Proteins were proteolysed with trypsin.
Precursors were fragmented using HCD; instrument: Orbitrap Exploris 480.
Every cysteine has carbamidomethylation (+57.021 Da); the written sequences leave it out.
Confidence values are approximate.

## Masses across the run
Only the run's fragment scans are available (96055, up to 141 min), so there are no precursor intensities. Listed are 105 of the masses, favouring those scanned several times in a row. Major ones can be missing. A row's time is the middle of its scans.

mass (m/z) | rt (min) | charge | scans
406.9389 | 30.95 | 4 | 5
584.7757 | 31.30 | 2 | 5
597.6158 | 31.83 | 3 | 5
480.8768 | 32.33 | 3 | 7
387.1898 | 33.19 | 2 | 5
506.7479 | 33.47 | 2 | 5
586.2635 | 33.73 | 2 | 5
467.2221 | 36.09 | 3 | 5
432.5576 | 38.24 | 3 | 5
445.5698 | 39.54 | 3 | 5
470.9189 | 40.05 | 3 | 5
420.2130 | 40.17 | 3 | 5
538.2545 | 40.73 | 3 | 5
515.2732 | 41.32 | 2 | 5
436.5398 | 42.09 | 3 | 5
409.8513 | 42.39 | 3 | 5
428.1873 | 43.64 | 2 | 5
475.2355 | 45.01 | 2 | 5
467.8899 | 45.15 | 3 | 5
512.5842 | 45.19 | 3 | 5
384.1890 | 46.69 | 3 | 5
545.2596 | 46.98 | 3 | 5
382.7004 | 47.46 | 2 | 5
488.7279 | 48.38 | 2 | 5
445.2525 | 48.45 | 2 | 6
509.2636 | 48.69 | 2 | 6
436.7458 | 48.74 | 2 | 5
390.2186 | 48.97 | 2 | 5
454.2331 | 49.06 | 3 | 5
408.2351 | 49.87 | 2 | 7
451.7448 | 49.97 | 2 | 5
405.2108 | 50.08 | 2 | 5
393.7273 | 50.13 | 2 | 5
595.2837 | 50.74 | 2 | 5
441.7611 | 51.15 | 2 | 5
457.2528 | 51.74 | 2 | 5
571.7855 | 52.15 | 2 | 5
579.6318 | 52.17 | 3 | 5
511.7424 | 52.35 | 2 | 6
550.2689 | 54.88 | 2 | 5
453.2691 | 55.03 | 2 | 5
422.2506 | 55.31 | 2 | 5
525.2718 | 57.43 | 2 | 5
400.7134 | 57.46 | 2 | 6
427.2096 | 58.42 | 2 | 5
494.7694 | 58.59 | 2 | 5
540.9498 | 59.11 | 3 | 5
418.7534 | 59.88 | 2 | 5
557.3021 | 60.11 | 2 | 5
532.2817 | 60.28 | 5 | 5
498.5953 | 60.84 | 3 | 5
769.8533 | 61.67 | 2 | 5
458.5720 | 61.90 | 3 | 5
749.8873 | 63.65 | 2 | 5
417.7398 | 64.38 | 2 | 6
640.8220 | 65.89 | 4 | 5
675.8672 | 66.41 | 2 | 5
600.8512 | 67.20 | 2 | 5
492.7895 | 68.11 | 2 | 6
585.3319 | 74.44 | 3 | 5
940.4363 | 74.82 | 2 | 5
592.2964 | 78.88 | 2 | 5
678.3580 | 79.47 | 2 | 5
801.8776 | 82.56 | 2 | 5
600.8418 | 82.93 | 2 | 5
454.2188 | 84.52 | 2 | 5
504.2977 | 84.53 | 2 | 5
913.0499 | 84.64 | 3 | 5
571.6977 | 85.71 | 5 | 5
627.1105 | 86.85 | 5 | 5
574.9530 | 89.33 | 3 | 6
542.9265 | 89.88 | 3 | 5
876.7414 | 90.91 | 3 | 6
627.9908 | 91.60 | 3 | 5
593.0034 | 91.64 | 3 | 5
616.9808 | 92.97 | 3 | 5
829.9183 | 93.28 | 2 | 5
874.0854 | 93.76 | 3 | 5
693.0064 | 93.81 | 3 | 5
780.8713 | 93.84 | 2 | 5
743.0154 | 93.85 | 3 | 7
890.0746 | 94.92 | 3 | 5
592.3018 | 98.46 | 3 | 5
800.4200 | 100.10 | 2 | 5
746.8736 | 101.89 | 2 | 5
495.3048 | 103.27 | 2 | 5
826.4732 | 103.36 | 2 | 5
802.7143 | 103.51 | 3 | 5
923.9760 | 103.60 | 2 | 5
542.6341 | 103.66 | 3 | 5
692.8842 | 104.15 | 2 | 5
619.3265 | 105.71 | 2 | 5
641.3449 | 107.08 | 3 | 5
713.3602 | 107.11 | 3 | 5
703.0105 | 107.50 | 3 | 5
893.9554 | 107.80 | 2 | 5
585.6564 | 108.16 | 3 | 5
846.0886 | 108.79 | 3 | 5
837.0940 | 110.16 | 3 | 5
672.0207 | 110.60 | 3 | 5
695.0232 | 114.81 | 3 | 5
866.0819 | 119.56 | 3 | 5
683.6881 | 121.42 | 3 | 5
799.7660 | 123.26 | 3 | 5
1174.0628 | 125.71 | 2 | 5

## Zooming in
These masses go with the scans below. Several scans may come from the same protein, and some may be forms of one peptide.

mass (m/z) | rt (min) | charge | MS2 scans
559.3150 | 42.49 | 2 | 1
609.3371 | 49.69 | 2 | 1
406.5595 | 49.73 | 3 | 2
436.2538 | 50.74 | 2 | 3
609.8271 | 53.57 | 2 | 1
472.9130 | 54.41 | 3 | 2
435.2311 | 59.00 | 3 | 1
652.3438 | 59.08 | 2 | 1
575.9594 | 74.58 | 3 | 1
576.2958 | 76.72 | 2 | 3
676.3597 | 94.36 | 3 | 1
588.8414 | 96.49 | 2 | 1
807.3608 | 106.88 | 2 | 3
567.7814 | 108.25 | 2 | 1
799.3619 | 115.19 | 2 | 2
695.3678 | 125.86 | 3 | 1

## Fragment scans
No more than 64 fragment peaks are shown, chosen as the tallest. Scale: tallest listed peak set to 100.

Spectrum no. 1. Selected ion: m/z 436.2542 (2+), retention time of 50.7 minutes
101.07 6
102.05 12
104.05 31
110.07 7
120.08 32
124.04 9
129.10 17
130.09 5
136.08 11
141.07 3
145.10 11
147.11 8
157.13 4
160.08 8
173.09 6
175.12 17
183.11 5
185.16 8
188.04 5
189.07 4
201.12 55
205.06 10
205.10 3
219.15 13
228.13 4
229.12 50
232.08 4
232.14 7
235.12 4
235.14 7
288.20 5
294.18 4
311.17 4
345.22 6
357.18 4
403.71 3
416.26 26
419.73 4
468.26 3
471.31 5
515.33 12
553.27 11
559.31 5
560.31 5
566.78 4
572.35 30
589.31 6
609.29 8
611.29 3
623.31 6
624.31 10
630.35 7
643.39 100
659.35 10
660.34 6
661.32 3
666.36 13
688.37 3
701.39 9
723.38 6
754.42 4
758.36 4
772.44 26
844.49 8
Candidate: VEAGVAIGR
Confidence: confident, 99%
From: Oxidoreductase (RL0013, Q1MNE4, Rhizobium johnstonii)
What each peak is:
ion	m/z
y(1) +R	175.12
y(2) +G	232.14
y(3) +I	345.22
y(4) +A	416.26
y(5) +V	515.33
y(6) +G	572.35
y(7) +A	643.39
b(2) +VE	229.12
b(4) +AG	357.18
y(8)-H2O	754.42
a(2)	201.12
internal AGV	228.13
immonium E	102.05

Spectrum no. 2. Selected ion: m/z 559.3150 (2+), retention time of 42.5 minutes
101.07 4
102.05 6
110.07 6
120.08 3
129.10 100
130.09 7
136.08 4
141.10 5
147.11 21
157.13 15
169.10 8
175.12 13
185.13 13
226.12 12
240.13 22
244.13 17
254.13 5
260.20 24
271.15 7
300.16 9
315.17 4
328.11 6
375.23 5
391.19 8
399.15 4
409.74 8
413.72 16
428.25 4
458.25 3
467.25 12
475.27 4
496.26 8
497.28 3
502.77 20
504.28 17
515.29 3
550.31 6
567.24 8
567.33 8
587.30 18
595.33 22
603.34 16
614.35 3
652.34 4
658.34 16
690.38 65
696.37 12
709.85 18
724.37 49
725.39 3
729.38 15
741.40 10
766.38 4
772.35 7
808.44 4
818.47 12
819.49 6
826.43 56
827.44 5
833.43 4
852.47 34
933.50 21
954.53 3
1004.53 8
Candidate: LADKSVLSER
Confidence: confident, 99%
From: Oxidoreductase (RL0013, Q1MNE4, Rhizobium johnstonii)
What each peak is:
ion	m/z
y(1) +R	175.12
y(3) +SE	391.19
y(4) +L	504.28
y(5) +V	603.34
y(6) +S	690.38
y(7) +K	818.47
y(7) 2+	409.74
y(8) +D	933.50
y(8) 2+	467.25
y(9) +A	1004.53
y(9) 2+	502.77
b(2) +LA	185.13
b(3) +D	300.16
b(4) +K	428.25
b(6) +SV	614.35
y(8)-H2O 2+	458.25
a(2)	157.13
p-H2O 2+	550.31
internal ADK	315.17
immonium E	102.05
Likely interfering peptide: NRPAGVEKPAAPDDLK, 3+, precursor 559.97. Ions: y(1) 147.11, y(2) 260.20, b(2) 271.15, b(5) 496.26, y(5) 587.30, b(6) 595.33, y(6) 658.34, b(7) 724.37, y(7) 729.38, y(8) 826.43, b(8) 852.47, y(9) 954.53

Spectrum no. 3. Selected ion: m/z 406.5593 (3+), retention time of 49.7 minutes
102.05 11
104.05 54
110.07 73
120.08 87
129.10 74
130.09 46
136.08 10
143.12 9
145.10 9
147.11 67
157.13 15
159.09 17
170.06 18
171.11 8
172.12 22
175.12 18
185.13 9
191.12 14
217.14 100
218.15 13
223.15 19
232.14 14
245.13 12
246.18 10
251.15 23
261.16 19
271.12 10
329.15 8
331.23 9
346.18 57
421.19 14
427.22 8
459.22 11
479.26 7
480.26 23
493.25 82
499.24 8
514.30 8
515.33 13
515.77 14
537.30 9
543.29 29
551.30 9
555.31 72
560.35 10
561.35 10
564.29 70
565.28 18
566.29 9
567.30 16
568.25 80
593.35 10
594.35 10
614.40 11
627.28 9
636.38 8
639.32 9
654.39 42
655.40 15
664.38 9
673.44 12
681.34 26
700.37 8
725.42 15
Candidate: KPLSEVAFNGR
Confidence: confident, 99%
From: Oxidoreductase (RL0013, Q1MNE4, Rhizobium johnstonii)
What each peak is:
ion	m/z
y(1) +R	175.12
y(2) +G	232.14
y(3) +N	346.18
y(4) +F	493.25
y(5) +A	564.29
b(5)	555.31
b(6) +V	654.39
b(7) +A	725.42
y(3)-NH3	329.15
b(5)-H2O	537.30
b(6)-H2O	636.38
internal PLSE	427.22
immonium E	102.05
immonium F	120.08

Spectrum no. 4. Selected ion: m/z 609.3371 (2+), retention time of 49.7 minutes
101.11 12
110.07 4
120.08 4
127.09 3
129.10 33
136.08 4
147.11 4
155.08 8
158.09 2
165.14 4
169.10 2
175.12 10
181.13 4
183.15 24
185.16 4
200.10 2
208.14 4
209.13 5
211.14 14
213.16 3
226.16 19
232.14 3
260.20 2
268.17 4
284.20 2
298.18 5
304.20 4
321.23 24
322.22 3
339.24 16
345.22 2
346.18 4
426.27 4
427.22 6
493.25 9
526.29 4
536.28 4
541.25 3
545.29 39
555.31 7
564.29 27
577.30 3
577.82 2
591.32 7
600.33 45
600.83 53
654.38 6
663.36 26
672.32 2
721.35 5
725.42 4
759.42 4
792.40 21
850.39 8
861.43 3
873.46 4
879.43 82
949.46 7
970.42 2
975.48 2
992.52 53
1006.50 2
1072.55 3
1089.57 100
The same neutral mass as scan 3, at another charge and at about the same time. Shared peaks include scan 3's b(5), b(6), b(7), y(1), y(2), y(3), y(4) and y(5).
Candidate: KPLSEVAFNGR
Confidence: confident, 99%
From: Oxidoreductase (RL0013, Q1MNE4, Rhizobium johnstonii)
What each peak is:
ion	m/z
y(1) +R	175.12
y(2) +G	232.14
y(3) +N	346.18
y(4) +F	493.25
y(5) +A	564.29
y(6) +V	663.36
y(7) +E	792.40
y(8) +S	879.43
y(9) +L	992.52
y(10) +P	1089.57
y(10) 2+	545.29
b(2) +KP	226.16
b(3) +L	339.24
b(4) +S	426.27
b(5) +E	555.31
b(6) +V	654.38
b(7) +A	725.42
y(1)-NH3	158.09
y(8)-H2O	861.43
y(9)-NH3	975.48
y(10)-H2O 2+	536.28
b(2)-H2O	208.14
b(2)-NH3	209.13
b(3)-H2O	321.23
a(1)	101.11
p-H2O 2+	600.33
p-NH3 2+	600.83
internal PL-CO	183.15
internal PL	211.14
internal PLS	298.18
internal PLSE	427.22
internal PLSEV	526.29
immonium F	120.08
Likely interfering peptide: GPIVEGSSDVTR, 2+, precursor 608.81. Ions: b(2) 155.08, b(3) 268.17, y(7) 721.35, y(8) 850.39, y(9) 949.46

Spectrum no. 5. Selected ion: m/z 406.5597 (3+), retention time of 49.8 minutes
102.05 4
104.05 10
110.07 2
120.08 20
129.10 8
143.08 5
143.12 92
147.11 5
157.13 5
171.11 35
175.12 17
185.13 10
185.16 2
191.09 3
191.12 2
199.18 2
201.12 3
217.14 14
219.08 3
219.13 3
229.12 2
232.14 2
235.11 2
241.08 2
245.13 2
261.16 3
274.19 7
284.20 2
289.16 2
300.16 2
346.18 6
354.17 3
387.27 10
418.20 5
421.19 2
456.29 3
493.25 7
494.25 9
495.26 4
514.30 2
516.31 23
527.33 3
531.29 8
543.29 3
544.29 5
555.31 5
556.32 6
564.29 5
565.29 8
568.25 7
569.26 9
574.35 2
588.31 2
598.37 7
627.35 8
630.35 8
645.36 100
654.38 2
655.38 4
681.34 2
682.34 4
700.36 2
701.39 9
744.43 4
Same precursor as scan 3 and at about the same time. The peaks in common include that scan's b(5), b(6), y(1), y(2), y(3), y(4) and y(5).
Candidate: KPLSEVAFNGR
Confidence: probable, 90%
From: Oxidoreductase (RL0013, Q1MNE4, Rhizobium johnstonii)
What each peak is:
ion	m/z
y(1) +R	175.12
y(2) +G	232.14
y(3) +N	346.18
y(4) +F	493.25
y(5) +A	564.29
b(5)	555.31
b(6) +V	654.38
immonium E	102.05
immonium F	120.08

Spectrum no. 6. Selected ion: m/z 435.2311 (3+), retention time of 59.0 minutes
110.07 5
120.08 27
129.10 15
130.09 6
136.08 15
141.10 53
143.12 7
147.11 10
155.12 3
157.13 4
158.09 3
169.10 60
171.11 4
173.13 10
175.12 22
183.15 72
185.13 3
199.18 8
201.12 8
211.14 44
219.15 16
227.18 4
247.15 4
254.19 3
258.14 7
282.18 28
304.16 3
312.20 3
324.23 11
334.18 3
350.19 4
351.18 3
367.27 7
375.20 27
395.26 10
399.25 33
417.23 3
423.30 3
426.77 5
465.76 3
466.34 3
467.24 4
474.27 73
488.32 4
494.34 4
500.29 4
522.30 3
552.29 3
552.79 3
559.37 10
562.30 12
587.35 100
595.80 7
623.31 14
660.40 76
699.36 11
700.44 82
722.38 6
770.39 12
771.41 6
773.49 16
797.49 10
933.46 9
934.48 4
Candidate: LSGLYAHGMGGIK
Confidence: probable, 90%
From: Oxidoreductase (RL0013, Q1MNE4, Rhizobium johnstonii)
What each peak is:
ion	m/z
y(1) +K	147.11
y(6)	562.30
y(7) +H	699.36
y(7) 2+	350.19
y(8) +A	770.39
y(9) +Y	933.46
y(9) 2+	467.24
y(11) 2+ +GL	552.29
y(12) 2+ +S	595.80
b(2) +LS	201.12
b(3) +G	258.14
y(1)-H2O	129.10
y(1)-NH3	130.09
a(2)	173.13
immonium H	110.07
immonium Y	136.08
y(11) 2+ isotope	552.79
Likely interfering peptide: APLLVAER, 2+, precursor 434.77. Ions: b(2) 169.10, y(1) 175.12, b(3) 282.18, y(2) 304.16, y(3) 375.20, b(4) 395.26, y(4) 474.27, y(5) 587.35, y(6) 700.44, y(7) 797.49

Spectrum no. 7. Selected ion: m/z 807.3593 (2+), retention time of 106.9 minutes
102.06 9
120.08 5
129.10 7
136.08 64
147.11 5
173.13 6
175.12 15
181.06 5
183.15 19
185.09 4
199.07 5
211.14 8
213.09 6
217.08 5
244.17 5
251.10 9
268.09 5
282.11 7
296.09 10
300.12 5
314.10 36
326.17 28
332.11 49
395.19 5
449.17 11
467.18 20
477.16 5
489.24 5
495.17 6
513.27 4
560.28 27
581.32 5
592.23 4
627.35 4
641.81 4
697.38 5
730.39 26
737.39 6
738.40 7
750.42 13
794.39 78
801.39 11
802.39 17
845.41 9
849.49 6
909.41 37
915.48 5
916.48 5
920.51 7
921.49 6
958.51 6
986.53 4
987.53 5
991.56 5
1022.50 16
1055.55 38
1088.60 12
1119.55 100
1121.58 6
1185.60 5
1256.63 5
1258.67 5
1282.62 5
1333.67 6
Candidate: ESDYPIDPM(ox)FLDR
Confidence: confident, 99%
From: Oxidoreductase (RL0013, Q1MNE4, Rhizobium johnstonii)
What each peak is:
ion	m/z
y(1) +R	175.12
y(6)	794.39
y(7) +D	909.41
y(8) +I	1022.50
y(9) +P	1119.55
y(9) 2+	560.28
y(10) +Y	1282.62
y(10) 2+	641.81
b(2) +ES	217.08
b(3) +D	332.11
b(4) +Y	495.17
b(5) +P	592.23
y(6)-CH4SO	730.39
y(7)-CH4SO	845.41
y(9)-CH4SO	1055.55
b(2)-H2O	199.07
b(3)-H2O	314.10
b(4)-H2O	477.16
a(1)	102.06
a(4)	467.18
internal PI-CO	183.15
internal DP-CO	185.09
internal PI	211.14
internal DP	213.09
internal PID	326.17
internal DYPI	489.24
immonium F	120.08
immonium Y	136.08

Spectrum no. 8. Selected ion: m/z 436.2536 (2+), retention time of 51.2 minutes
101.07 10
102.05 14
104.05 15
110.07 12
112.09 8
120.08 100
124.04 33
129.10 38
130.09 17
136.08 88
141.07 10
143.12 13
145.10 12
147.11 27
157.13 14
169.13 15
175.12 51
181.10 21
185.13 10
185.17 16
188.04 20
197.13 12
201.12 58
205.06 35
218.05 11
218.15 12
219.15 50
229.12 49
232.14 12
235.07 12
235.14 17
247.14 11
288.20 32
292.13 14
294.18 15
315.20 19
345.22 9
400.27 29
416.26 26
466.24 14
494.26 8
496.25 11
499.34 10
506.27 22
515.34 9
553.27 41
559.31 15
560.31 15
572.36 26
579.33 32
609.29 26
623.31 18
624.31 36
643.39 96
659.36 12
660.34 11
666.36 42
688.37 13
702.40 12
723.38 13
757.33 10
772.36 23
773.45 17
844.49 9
The same precursor as scan 1 and at about the same time. Shared peaks include scan 1's b(2), y(1), y(2), y(3), y(4), y(6) and y(7).
Candidate: VEAGVAIGR
Confidence: confident, 99%
From: Oxidoreductase (RL0013, Q1MNE4, Rhizobium johnstonii)
What each peak is:
ion	m/z
y(1) +R	175.12
y(2) +G	232.14
y(3) +I	345.22
y(4) +A	416.26
y(6) +GV	572.36
y(7) +A	643.39
b(2) +VE	229.12
a(2)	201.12
immonium E	102.05
immonium R-NH3	112.09

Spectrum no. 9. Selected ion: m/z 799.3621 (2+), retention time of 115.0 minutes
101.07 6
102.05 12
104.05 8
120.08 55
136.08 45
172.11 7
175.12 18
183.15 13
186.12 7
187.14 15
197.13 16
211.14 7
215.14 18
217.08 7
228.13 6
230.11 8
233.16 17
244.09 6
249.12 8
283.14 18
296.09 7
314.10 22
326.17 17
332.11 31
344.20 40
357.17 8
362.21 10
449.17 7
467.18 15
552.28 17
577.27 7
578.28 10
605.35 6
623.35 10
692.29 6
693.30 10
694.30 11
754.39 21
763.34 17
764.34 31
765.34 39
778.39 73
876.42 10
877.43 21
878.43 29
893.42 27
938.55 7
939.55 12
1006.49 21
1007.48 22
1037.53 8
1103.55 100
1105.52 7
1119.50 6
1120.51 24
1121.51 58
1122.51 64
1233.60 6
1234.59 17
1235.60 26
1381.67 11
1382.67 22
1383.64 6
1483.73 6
Relative to scan 7, this peptide measures about 15.99 Da lighter. Shared peaks include scan 7's b(2), b(3) and y(1). Moved by the same mass, divided by the ion's charge: scan 7's y(6) to 778.39, y(7) to 893.42, y(9) to 1103.55, y(9) 2+ to 552.28.
Candidate: ESDYPIDPMFLDR
Confidence: confident, 99%
From: Oxidoreductase (RL0013, Q1MNE4, Rhizobium johnstonii)
What each peak is:
ion	m/z
y(1) +R	175.12
y(6)	778.39
y(7) +D	893.42
y(9) +PI	1103.55
y(9) 2+	552.28
b(2) +ES	217.08
b(3) +D	332.11
b(3)-H2O	314.10
a(1)	102.05
internal PID	326.17
immonium M	104.05
immonium F	120.08
immonium Y	136.08

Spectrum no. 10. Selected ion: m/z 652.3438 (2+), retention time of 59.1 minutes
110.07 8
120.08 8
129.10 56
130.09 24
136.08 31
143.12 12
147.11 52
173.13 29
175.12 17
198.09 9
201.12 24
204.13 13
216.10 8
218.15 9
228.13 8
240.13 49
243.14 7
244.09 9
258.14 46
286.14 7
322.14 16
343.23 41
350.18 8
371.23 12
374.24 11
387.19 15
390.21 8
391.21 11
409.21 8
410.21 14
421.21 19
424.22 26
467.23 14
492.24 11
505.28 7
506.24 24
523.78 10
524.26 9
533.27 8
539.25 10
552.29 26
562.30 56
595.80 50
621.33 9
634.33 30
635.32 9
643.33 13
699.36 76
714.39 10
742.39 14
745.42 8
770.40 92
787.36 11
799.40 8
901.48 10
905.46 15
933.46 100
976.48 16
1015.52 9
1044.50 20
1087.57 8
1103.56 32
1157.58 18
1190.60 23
Same neutral mass as scan 6, at another charge and at about the same time. Shared peaks include that scan's y(6), y(7), y(7) 2+, y(8), y(9), y(9) 2+, y(11) 2+ and y(12) 2+.
Candidate: LSGLYAHGMGGIK
Confidence: confident, 99%
From: Oxidoreductase (RL0013, Q1MNE4, Rhizobium johnstonii)
What each peak is:
ion	m/z
y(1) +K	147.11
y(4) +GGI	374.24
y(5) +M	505.28
y(6) +G	562.30
y(7) +H	699.36
y(7) 2+	350.18
y(8) +A	770.40
y(9) +Y	933.46
y(9) 2+	467.23
y(10) 2+ +L	523.78
y(11) +G	1103.56
y(11) 2+	552.29
y(12) +S	1190.60
y(12) 2+	595.80
b(2) +LS	201.12
b(3) +G	258.14
b(4) +L	371.23
b(7) +YAH	742.39
b(8) +G	799.40
b(11) +MGG	1044.50
b(12) +I	1157.58
y(1)-H2O	129.10
y(1)-NH3	130.09
b(3)-H2O	240.13
a(2)	173.13
a(4)	343.23
a(7)	714.39
p-H2O 2+	643.33
internal GGI	228.13
internal SGLY	421.21
immonium H	110.07
immonium Y	136.08

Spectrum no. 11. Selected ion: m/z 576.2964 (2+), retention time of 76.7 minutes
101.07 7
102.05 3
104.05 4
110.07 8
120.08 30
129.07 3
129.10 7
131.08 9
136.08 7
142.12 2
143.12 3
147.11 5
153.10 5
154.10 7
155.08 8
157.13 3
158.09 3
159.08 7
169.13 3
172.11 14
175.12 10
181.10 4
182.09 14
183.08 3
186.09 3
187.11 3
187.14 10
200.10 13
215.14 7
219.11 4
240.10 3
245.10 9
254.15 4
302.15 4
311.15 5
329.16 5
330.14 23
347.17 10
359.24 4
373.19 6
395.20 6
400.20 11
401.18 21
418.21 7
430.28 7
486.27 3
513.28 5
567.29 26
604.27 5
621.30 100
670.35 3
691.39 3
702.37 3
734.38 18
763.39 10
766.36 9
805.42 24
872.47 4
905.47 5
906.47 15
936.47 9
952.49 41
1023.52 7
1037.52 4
Candidate: QAFAIPEGYR
Confidence: confident, 99%
From: Oxidoreductase (RL0013, Q1MNE4, Rhizobium johnstonii)
What each peak is:
ion	m/z
y(1) +R	175.12
y(3) +GY	395.20
y(5) +PE	621.30
y(5) 2+	311.15
y(6) +I	734.38
y(7) +A	805.42
y(8) +F	952.49
y(9) +A	1023.52
b(2) +QA	200.10
b(3) +F	347.17
b(4) +A	418.21
y(1)-NH3	158.09
y(5)-NH3	604.27
y(5)-H2O 2+	302.15
b(2)-H2O	182.09
b(2)-NH3	183.08
b(3)-H2O	329.16
b(3)-NH3	330.14
b(4)-H2O	400.20
b(4)-NH3	401.18
b(5)-H2O	513.28
a(1)	101.07
a(2)	172.11
p-H2O 2+	567.29
internal AF	219.11
immonium E	102.05
immonium F	120.08
immonium Y	136.08

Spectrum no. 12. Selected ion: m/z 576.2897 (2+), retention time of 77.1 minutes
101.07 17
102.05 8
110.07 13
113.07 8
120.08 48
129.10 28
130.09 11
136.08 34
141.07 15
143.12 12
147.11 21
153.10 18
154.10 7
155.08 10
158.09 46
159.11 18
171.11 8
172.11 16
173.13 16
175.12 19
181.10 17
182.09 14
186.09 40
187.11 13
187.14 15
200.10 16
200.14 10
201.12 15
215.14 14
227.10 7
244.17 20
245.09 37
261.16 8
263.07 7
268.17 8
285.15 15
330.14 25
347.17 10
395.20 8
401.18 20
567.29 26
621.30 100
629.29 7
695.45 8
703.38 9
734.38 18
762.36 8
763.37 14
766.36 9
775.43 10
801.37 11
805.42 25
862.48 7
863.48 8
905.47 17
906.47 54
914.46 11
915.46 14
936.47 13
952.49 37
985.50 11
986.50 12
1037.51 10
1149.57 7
Same precursor as scan 11 and at about the same time. The peaks in common include scan 11's b(2), b(3), y(1), y(3), y(5), y(6), y(7) and y(8).
Candidate: QAFAIPEGYR
Confidence: probable, 90%
From: Oxidoreductase (RL0013, Q1MNE4, Rhizobium johnstonii)
What each peak is:
ion	m/z
y(1) +R	175.12
y(3) +GY	395.20
y(5) +PE	621.30
y(6) +I	734.38
y(7) +A	805.42
y(8) +F	952.49
b(2) +QA	200.10
b(3) +F	347.17
y(1)-NH3	158.09
b(2)-H2O	182.09
b(3)-NH3	330.14
b(4)-NH3	401.18
a(1)	101.07
a(2)	172.11
p-H2O 2+	567.29
internal PE	227.10
immonium E	102.05
immonium F	120.08
immonium Y	136.08

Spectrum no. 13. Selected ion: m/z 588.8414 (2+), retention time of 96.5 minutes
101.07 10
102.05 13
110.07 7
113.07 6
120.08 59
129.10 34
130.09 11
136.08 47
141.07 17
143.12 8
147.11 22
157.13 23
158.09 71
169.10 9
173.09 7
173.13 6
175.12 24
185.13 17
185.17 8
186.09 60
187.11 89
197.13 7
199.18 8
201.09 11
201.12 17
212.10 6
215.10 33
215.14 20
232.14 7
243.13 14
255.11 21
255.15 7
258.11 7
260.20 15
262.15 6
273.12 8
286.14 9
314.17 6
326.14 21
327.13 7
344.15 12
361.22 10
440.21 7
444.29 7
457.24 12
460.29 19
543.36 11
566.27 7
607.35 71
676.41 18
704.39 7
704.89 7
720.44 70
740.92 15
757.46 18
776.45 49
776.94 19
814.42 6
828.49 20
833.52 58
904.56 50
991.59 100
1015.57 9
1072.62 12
Candidate: NASALIFVVSR
Confidence: confident, 99%
From: Oxidoreductase (RL0013, Q1MNE4, Rhizobium johnstonii)
What each peak is:
ion	m/z
y(1) +R	175.12
y(2) +S	262.15
y(3) +V	361.22
y(4) +V	460.29
y(5) +F	607.35
y(6) +I	720.44
y(7) +L	833.52
y(8) +A	904.56
y(9) +S	991.59
b(2) +NA	186.09
b(3) +S	273.12
b(4) +A	344.15
b(5) +L	457.24
b(3)-H2O	255.11
b(4)-H2O	326.14
b(4)-NH3	327.13
b(5)-NH3	440.21
a(2)	158.09
internal AL-CO	157.13
internal VS-H2O	169.10
internal AL	185.13
internal VS	187.11
immonium F	120.08

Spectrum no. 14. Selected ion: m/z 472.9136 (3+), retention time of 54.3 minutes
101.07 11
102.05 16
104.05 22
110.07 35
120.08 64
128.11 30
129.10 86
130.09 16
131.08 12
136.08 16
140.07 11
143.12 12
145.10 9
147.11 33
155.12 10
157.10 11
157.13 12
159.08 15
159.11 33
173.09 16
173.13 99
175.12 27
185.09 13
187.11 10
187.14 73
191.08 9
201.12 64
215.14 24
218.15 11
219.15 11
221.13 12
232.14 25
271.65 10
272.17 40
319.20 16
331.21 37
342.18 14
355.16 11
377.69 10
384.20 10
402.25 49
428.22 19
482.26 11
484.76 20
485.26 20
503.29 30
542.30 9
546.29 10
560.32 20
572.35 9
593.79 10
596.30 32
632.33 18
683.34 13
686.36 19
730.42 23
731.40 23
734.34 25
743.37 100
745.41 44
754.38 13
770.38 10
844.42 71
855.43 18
Candidate: not identified
Some peaks fit a peptide that may have been co-isolated: VTFNYTAK, 2+, precursor 472.25. Ions: y(1) 147.11, b(2) 201.12, y(2) 218.15, y(3) 319.20, y(4) 482.26, y(5) 596.30, y(6) 743.37, y(7) 844.42

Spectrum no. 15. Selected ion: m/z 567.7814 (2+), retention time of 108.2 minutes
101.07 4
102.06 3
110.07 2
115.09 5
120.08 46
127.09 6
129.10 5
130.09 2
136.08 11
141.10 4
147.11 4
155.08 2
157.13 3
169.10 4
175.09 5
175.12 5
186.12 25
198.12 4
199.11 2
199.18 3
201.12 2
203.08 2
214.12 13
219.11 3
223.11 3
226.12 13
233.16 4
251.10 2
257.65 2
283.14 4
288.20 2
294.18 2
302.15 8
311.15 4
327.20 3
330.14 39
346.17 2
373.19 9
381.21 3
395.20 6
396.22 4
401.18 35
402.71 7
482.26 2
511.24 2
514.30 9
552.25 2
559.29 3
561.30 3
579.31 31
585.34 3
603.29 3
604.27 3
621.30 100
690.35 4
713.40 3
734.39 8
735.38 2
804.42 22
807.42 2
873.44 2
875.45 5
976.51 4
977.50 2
Compared with scan 12, the neutral mass is about 17.02 Da lighter. Shared peaks include scan 12's y(1), y(3), y(5) and y(6).
Candidate: (pyro)-QAFAIPEGYR
Confidence: probable, 95%
From: Oxidoreductase (RL0013, Q1MNE4, Rhizobium johnstonii)
What each peak is:
ion	m/z
y(1) +R	175.12
y(3) +GY	395.20
y(5) +PE	621.30
y(5) 2+	311.15
y(6) +I	734.39
b(3) +(pyro)-QAF	330.14
b(4) +A	401.18
y(5)-H2O	603.29
y(5)-NH3	604.27
a(2)	155.08
a(3)	302.15
a(4)	373.19
internal AF	219.11
immonium Q	101.07
immonium E	102.06
immonium F	120.08
immonium Y	136.08
Likely interfering peptide: NVLSYFTAPQPTSFK, 3+, precursor 567.29. Ions: y(1) 147.11, b(2) 214.12, y(2) 294.18, b(3) 327.20, y(3) 381.21, y(4) 482.26, y(5) 579.31, y(7) 804.42, y(9) 976.51

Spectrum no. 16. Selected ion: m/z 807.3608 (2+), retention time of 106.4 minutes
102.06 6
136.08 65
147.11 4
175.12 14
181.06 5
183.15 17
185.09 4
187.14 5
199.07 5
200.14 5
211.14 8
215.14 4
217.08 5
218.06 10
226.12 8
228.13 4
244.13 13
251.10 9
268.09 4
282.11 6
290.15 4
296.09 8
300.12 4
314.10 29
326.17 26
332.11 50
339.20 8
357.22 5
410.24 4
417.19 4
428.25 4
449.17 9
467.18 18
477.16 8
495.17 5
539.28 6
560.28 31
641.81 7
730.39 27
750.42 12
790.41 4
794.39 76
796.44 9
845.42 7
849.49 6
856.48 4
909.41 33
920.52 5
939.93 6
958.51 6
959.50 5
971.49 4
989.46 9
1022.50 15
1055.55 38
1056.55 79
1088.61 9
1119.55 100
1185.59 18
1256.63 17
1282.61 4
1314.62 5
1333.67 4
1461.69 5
The same precursor as scan 7 and at about the same time. The peaks in common include that scan's y(1), y(6), y(7), y(8), y(9), y(9) 2+, y(10) and y(10) 2+.
Candidate: ESDYPIDPM(ox)FLDR
Confidence: confident, 99%
From: Oxidoreductase (RL0013, Q1MNE4, Rhizobium johnstonii)
What each peak is:
ion	m/z
y(1) +R	175.12
y(2) +D	290.15
y(6)	794.39
y(7) +D	909.41
y(8) +I	1022.50
y(9) +P	1119.55
y(9) 2+	560.28
y(10) +Y	1282.61
y(10) 2+	641.81
b(2) +ES	217.08
b(3) +D	332.11
b(4) +Y	495.17
y(6)-CH4SO	730.39
y(7)-CH4SO	845.42
y(9)-CH4SO	1055.55
b(2)-H2O	199.07
b(3)-H2O	314.10
b(4)-H2O	477.16
a(1)	102.06
a(4)	467.18
internal PI-CO	183.15
internal PI	211.14
internal PID	326.17
immonium Y	136.08
Likely interfering peptide: DPSINVIHTINEPAAVGAYQALK, 3+, precursor 807.76. Ions: y(1) 147.11, b(3) 300.12, y(7) 750.42, y(8) 849.49, y(9) 920.52, y(11) 1088.61, b(12) 1333.67

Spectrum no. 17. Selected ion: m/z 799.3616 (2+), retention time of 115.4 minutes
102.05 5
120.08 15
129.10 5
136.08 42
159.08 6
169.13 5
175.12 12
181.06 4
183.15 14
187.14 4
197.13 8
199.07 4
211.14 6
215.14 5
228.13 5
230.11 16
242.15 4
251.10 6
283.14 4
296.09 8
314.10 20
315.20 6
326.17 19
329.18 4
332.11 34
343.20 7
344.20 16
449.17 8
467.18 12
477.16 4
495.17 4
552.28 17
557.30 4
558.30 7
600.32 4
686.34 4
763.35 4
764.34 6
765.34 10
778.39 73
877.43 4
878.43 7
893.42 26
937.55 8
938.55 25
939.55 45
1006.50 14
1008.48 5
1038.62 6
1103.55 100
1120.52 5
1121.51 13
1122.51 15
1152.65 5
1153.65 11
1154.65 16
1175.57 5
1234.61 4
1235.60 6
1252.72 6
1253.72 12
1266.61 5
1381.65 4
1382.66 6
The same precursor as scan 9 and at about the same time. The peaks in common include that scan's b(3), y(1), y(6), y(7), y(9) and y(9) 2+.
Candidate: ESDYPIDPMFLDR
Confidence: confident, 99%
From: Oxidoreductase (RL0013, Q1MNE4, Rhizobium johnstonii)
What each peak is:
ion	m/z
y(1) +R	175.12
y(6)	778.39
y(7) +D	893.42
y(8) +I	1006.50
y(9) +P	1103.55
y(9) 2+	552.28
y(10) +Y	1266.61
y(11) +D	1381.65
b(3) +ESD	332.11
b(4) +Y	495.17
b(2)-H2O	199.07
b(3)-H2O	314.10
b(4)-H2O	477.16
a(1)	102.05
a(4)	467.18
internal PI-CO	183.15
internal PI	211.14
internal PID	326.17
immonium F	120.08
immonium Y	136.08
y(11) isotope	1382.66

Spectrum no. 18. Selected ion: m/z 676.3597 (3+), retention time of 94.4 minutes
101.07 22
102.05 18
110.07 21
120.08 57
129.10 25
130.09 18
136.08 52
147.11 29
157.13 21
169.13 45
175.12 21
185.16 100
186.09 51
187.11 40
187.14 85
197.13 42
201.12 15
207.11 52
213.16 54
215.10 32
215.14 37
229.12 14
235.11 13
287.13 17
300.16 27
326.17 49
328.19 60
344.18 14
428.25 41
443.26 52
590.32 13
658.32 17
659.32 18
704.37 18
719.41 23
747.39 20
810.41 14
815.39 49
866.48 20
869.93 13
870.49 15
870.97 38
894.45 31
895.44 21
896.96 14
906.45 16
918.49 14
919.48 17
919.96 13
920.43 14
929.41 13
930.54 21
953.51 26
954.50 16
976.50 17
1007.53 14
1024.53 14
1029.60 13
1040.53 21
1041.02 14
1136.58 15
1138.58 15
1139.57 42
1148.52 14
Candidate: GQTPFTVLQHTISGSGQLR
Confidence: probable, 90%
From: AraC family transcriptional regulator (pRL110241, Q1M6E5, Rhizobium johnstonii)
What each peak is:
ion	m/z
y(1) +R	175.12
y(7)	704.37
y(9) +TI	918.49
y(16) 2+	870.97
b(2) +GQ	186.09
b(3) +T	287.13
b(9)-H2O	954.50
immonium Q	101.07
immonium H	110.07
immonium F	120.08
Likely interfering peptide: VLDASFYLPAQK, 2+, precursor 676.36. Ions: y(1) 147.11, b(2) 213.16, b(3) 328.19, y(4) 443.26, y(6) 719.41, y(7) 866.48, y(8) 953.51, y(10) 1139.57

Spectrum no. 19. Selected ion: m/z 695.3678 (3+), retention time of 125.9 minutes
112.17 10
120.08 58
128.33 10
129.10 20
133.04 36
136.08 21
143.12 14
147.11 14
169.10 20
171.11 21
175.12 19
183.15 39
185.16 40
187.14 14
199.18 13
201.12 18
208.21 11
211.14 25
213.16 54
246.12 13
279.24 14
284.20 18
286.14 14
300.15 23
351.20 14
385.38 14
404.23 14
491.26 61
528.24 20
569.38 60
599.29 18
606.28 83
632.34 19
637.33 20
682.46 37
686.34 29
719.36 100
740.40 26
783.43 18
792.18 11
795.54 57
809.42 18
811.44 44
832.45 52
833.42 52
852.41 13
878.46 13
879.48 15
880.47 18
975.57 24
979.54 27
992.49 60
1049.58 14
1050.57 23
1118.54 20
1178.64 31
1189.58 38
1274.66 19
Candidate: LVAPDMLAPAICLLDSGATR
Confidence: confident, 99%
From: Peptidase S8/S53 domain-containing protein (pRL100035, Q1M893, Rhizobium johnstonii)
What each peak is:
ion	m/z
y(1) +R	175.12
y(4) +GAT	404.23
y(5) +S	491.26
y(6) +D	606.28
y(7) +L	719.36
y(8) +L	832.45
y(9) +C	992.49
y(12) 2+ +PAI	637.33
b(2) +LV	213.16
b(3) +A	284.20
b(7)	740.40
b(8) +A	811.44
b(10) +PA	979.54
a(2)	185.16
internal PDMLA	528.24
immonium C(cam)	133.04

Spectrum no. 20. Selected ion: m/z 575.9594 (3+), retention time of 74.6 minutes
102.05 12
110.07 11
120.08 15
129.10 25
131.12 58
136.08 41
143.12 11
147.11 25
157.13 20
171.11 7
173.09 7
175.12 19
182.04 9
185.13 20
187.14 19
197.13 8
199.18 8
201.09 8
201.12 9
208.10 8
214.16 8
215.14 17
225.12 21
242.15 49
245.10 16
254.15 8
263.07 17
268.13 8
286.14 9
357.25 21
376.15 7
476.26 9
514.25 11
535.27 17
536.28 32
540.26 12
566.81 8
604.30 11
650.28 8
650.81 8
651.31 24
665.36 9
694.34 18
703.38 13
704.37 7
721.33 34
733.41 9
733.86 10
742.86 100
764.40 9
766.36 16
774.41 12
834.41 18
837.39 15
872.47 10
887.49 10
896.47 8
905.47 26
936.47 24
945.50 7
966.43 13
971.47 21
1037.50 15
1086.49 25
Candidate: LQPSTIDHLADCSLR
Confidence: confident, 99%
From: AraC family transcriptional regulator (pRL110241, Q1M6E5, Rhizobium johnstonii)
What each peak is:
ion	m/z
y(1) +R	175.12
y(4) +CSL	535.27
y(5) +D	650.28
y(6) +A	721.33
y(7) +L	834.41
y(8) +H	971.47
y(9) +D	1086.49
y(11) 2+ +TI	650.81
y(12) 2+ +S	694.34
y(13) 2+ +P	742.86
b(2) +LQ	242.15
y(13)-H2O 2+	733.86
b(2)-NH3	225.12
a(2)	214.16
internal PST-H2O	268.13
internal PST	286.14
internal PSTID	514.25
internal PSTIDH	651.31
immonium H	110.07

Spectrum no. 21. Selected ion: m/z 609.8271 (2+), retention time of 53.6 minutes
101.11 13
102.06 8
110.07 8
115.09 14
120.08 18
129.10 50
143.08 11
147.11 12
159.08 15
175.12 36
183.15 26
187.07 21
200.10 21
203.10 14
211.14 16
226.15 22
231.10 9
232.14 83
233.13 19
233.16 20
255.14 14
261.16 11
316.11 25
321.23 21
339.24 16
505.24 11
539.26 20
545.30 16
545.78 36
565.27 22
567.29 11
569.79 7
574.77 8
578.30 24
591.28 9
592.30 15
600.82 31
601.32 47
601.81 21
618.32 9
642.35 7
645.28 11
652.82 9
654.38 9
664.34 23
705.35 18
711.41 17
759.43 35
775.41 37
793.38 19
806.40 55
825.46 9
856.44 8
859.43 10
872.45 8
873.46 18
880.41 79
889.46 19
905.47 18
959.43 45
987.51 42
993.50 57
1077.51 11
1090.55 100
Against scan 4, the neutral mass is about 0.98 Da heavier. The peaks in common include scan 4's b(2), b(3), b(6), y(1) and y(2). Shifted by that mass: scan 4's y(5) to 565.27, y(6) to 664.34, y(7) to 793.38, y(8) to 880.41, y(9) to 993.50.
Candidate: KPLSEVAFN(deam)GR
Confidence: confident, 99%
From: Oxidoreductase (RL0013, Q1MNE4, Rhizobium johnstonii)
What each peak is:
ion	m/z
y(1) +R	175.12
y(2) +G	232.14
y(5) +AFN(deam)	565.27
y(6) +V	664.34
y(7) +E	793.38
y(8) +S	880.41
y(9) +L	993.50
y(10) +P	1090.55
y(10) 2+	545.78
b(2) +KP	226.15
b(3) +L	339.24
b(6) +SEV	654.38
b(9) +AFN(deam)	987.51
b(3)-H2O	321.23
a(1)	101.11
p-H2O 2+	600.82
p-NH3 2+	601.32
internal PL-CO	183.15
internal PL	211.14
immonium E	102.06
immonium F	120.08

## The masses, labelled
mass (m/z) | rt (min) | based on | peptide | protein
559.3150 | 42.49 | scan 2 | LADKSVLSER | Oxidoreductase (Q1MNE4)
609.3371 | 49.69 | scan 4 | KPLSEVAFNGR | Oxidoreductase (Q1MNE4)
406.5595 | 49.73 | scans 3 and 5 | KPLSEVAFNGR | Oxidoreductase (Q1MNE4)
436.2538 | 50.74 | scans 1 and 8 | VEAGVAIGR | Oxidoreductase (Q1MNE4)
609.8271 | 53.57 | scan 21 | KPLSEVAFN(deam)GR | Oxidoreductase (Q1MNE4)
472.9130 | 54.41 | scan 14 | no label | -
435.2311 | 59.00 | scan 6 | LSGLYAHGMGGIK | Oxidoreductase (Q1MNE4)
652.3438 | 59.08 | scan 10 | LSGLYAHGMGGIK | Oxidoreductase (Q1MNE4)
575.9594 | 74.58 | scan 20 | LQPSTIDHLADCSLR | AraC family transcriptional regulator (Q1M6E5)
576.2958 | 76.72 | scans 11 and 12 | QAFAIPEGYR | Oxidoreductase (Q1MNE4)
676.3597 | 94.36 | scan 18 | GQTPFTVLQHTISGSGQLR | AraC family transcriptional regulator (Q1M6E5)
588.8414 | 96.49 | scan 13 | NASALIFVVSR | Oxidoreductase (Q1MNE4)
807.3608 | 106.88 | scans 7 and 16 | ESDYPIDPM(ox)FLDR | Oxidoreductase (Q1MNE4)
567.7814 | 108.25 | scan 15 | (pyro)-QAFAIPEGYR | Oxidoreductase (Q1MNE4)
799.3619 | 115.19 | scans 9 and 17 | ESDYPIDPMFLDR | Oxidoreductase (Q1MNE4)
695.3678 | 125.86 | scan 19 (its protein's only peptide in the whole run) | LVAPDMLAPAICLLDSGATR | Peptidase S8/S53 domain-containing protein (Q1M893) (rests on one peptide)

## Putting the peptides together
- Scans 1, 2, 3, 4, 5, 6, 7, 8, 9, 10, 11, 12, 13, 15, 16, 17 and 21: 7 peptides of Oxidoreductase (RL0013, Q1MNE4, Rhizobium johnstonii). These scans cover residues 8-20, 84-94, 128-140, 146-174 and 185-195 of its 199 residues.
- Scans 18 and 20: 2 peptides of AraC family transcriptional regulator (pRL110241, Q1M6E5, Rhizobium johnstonii). These scans cover residues 99-117 and 178-192 of its 341 residues.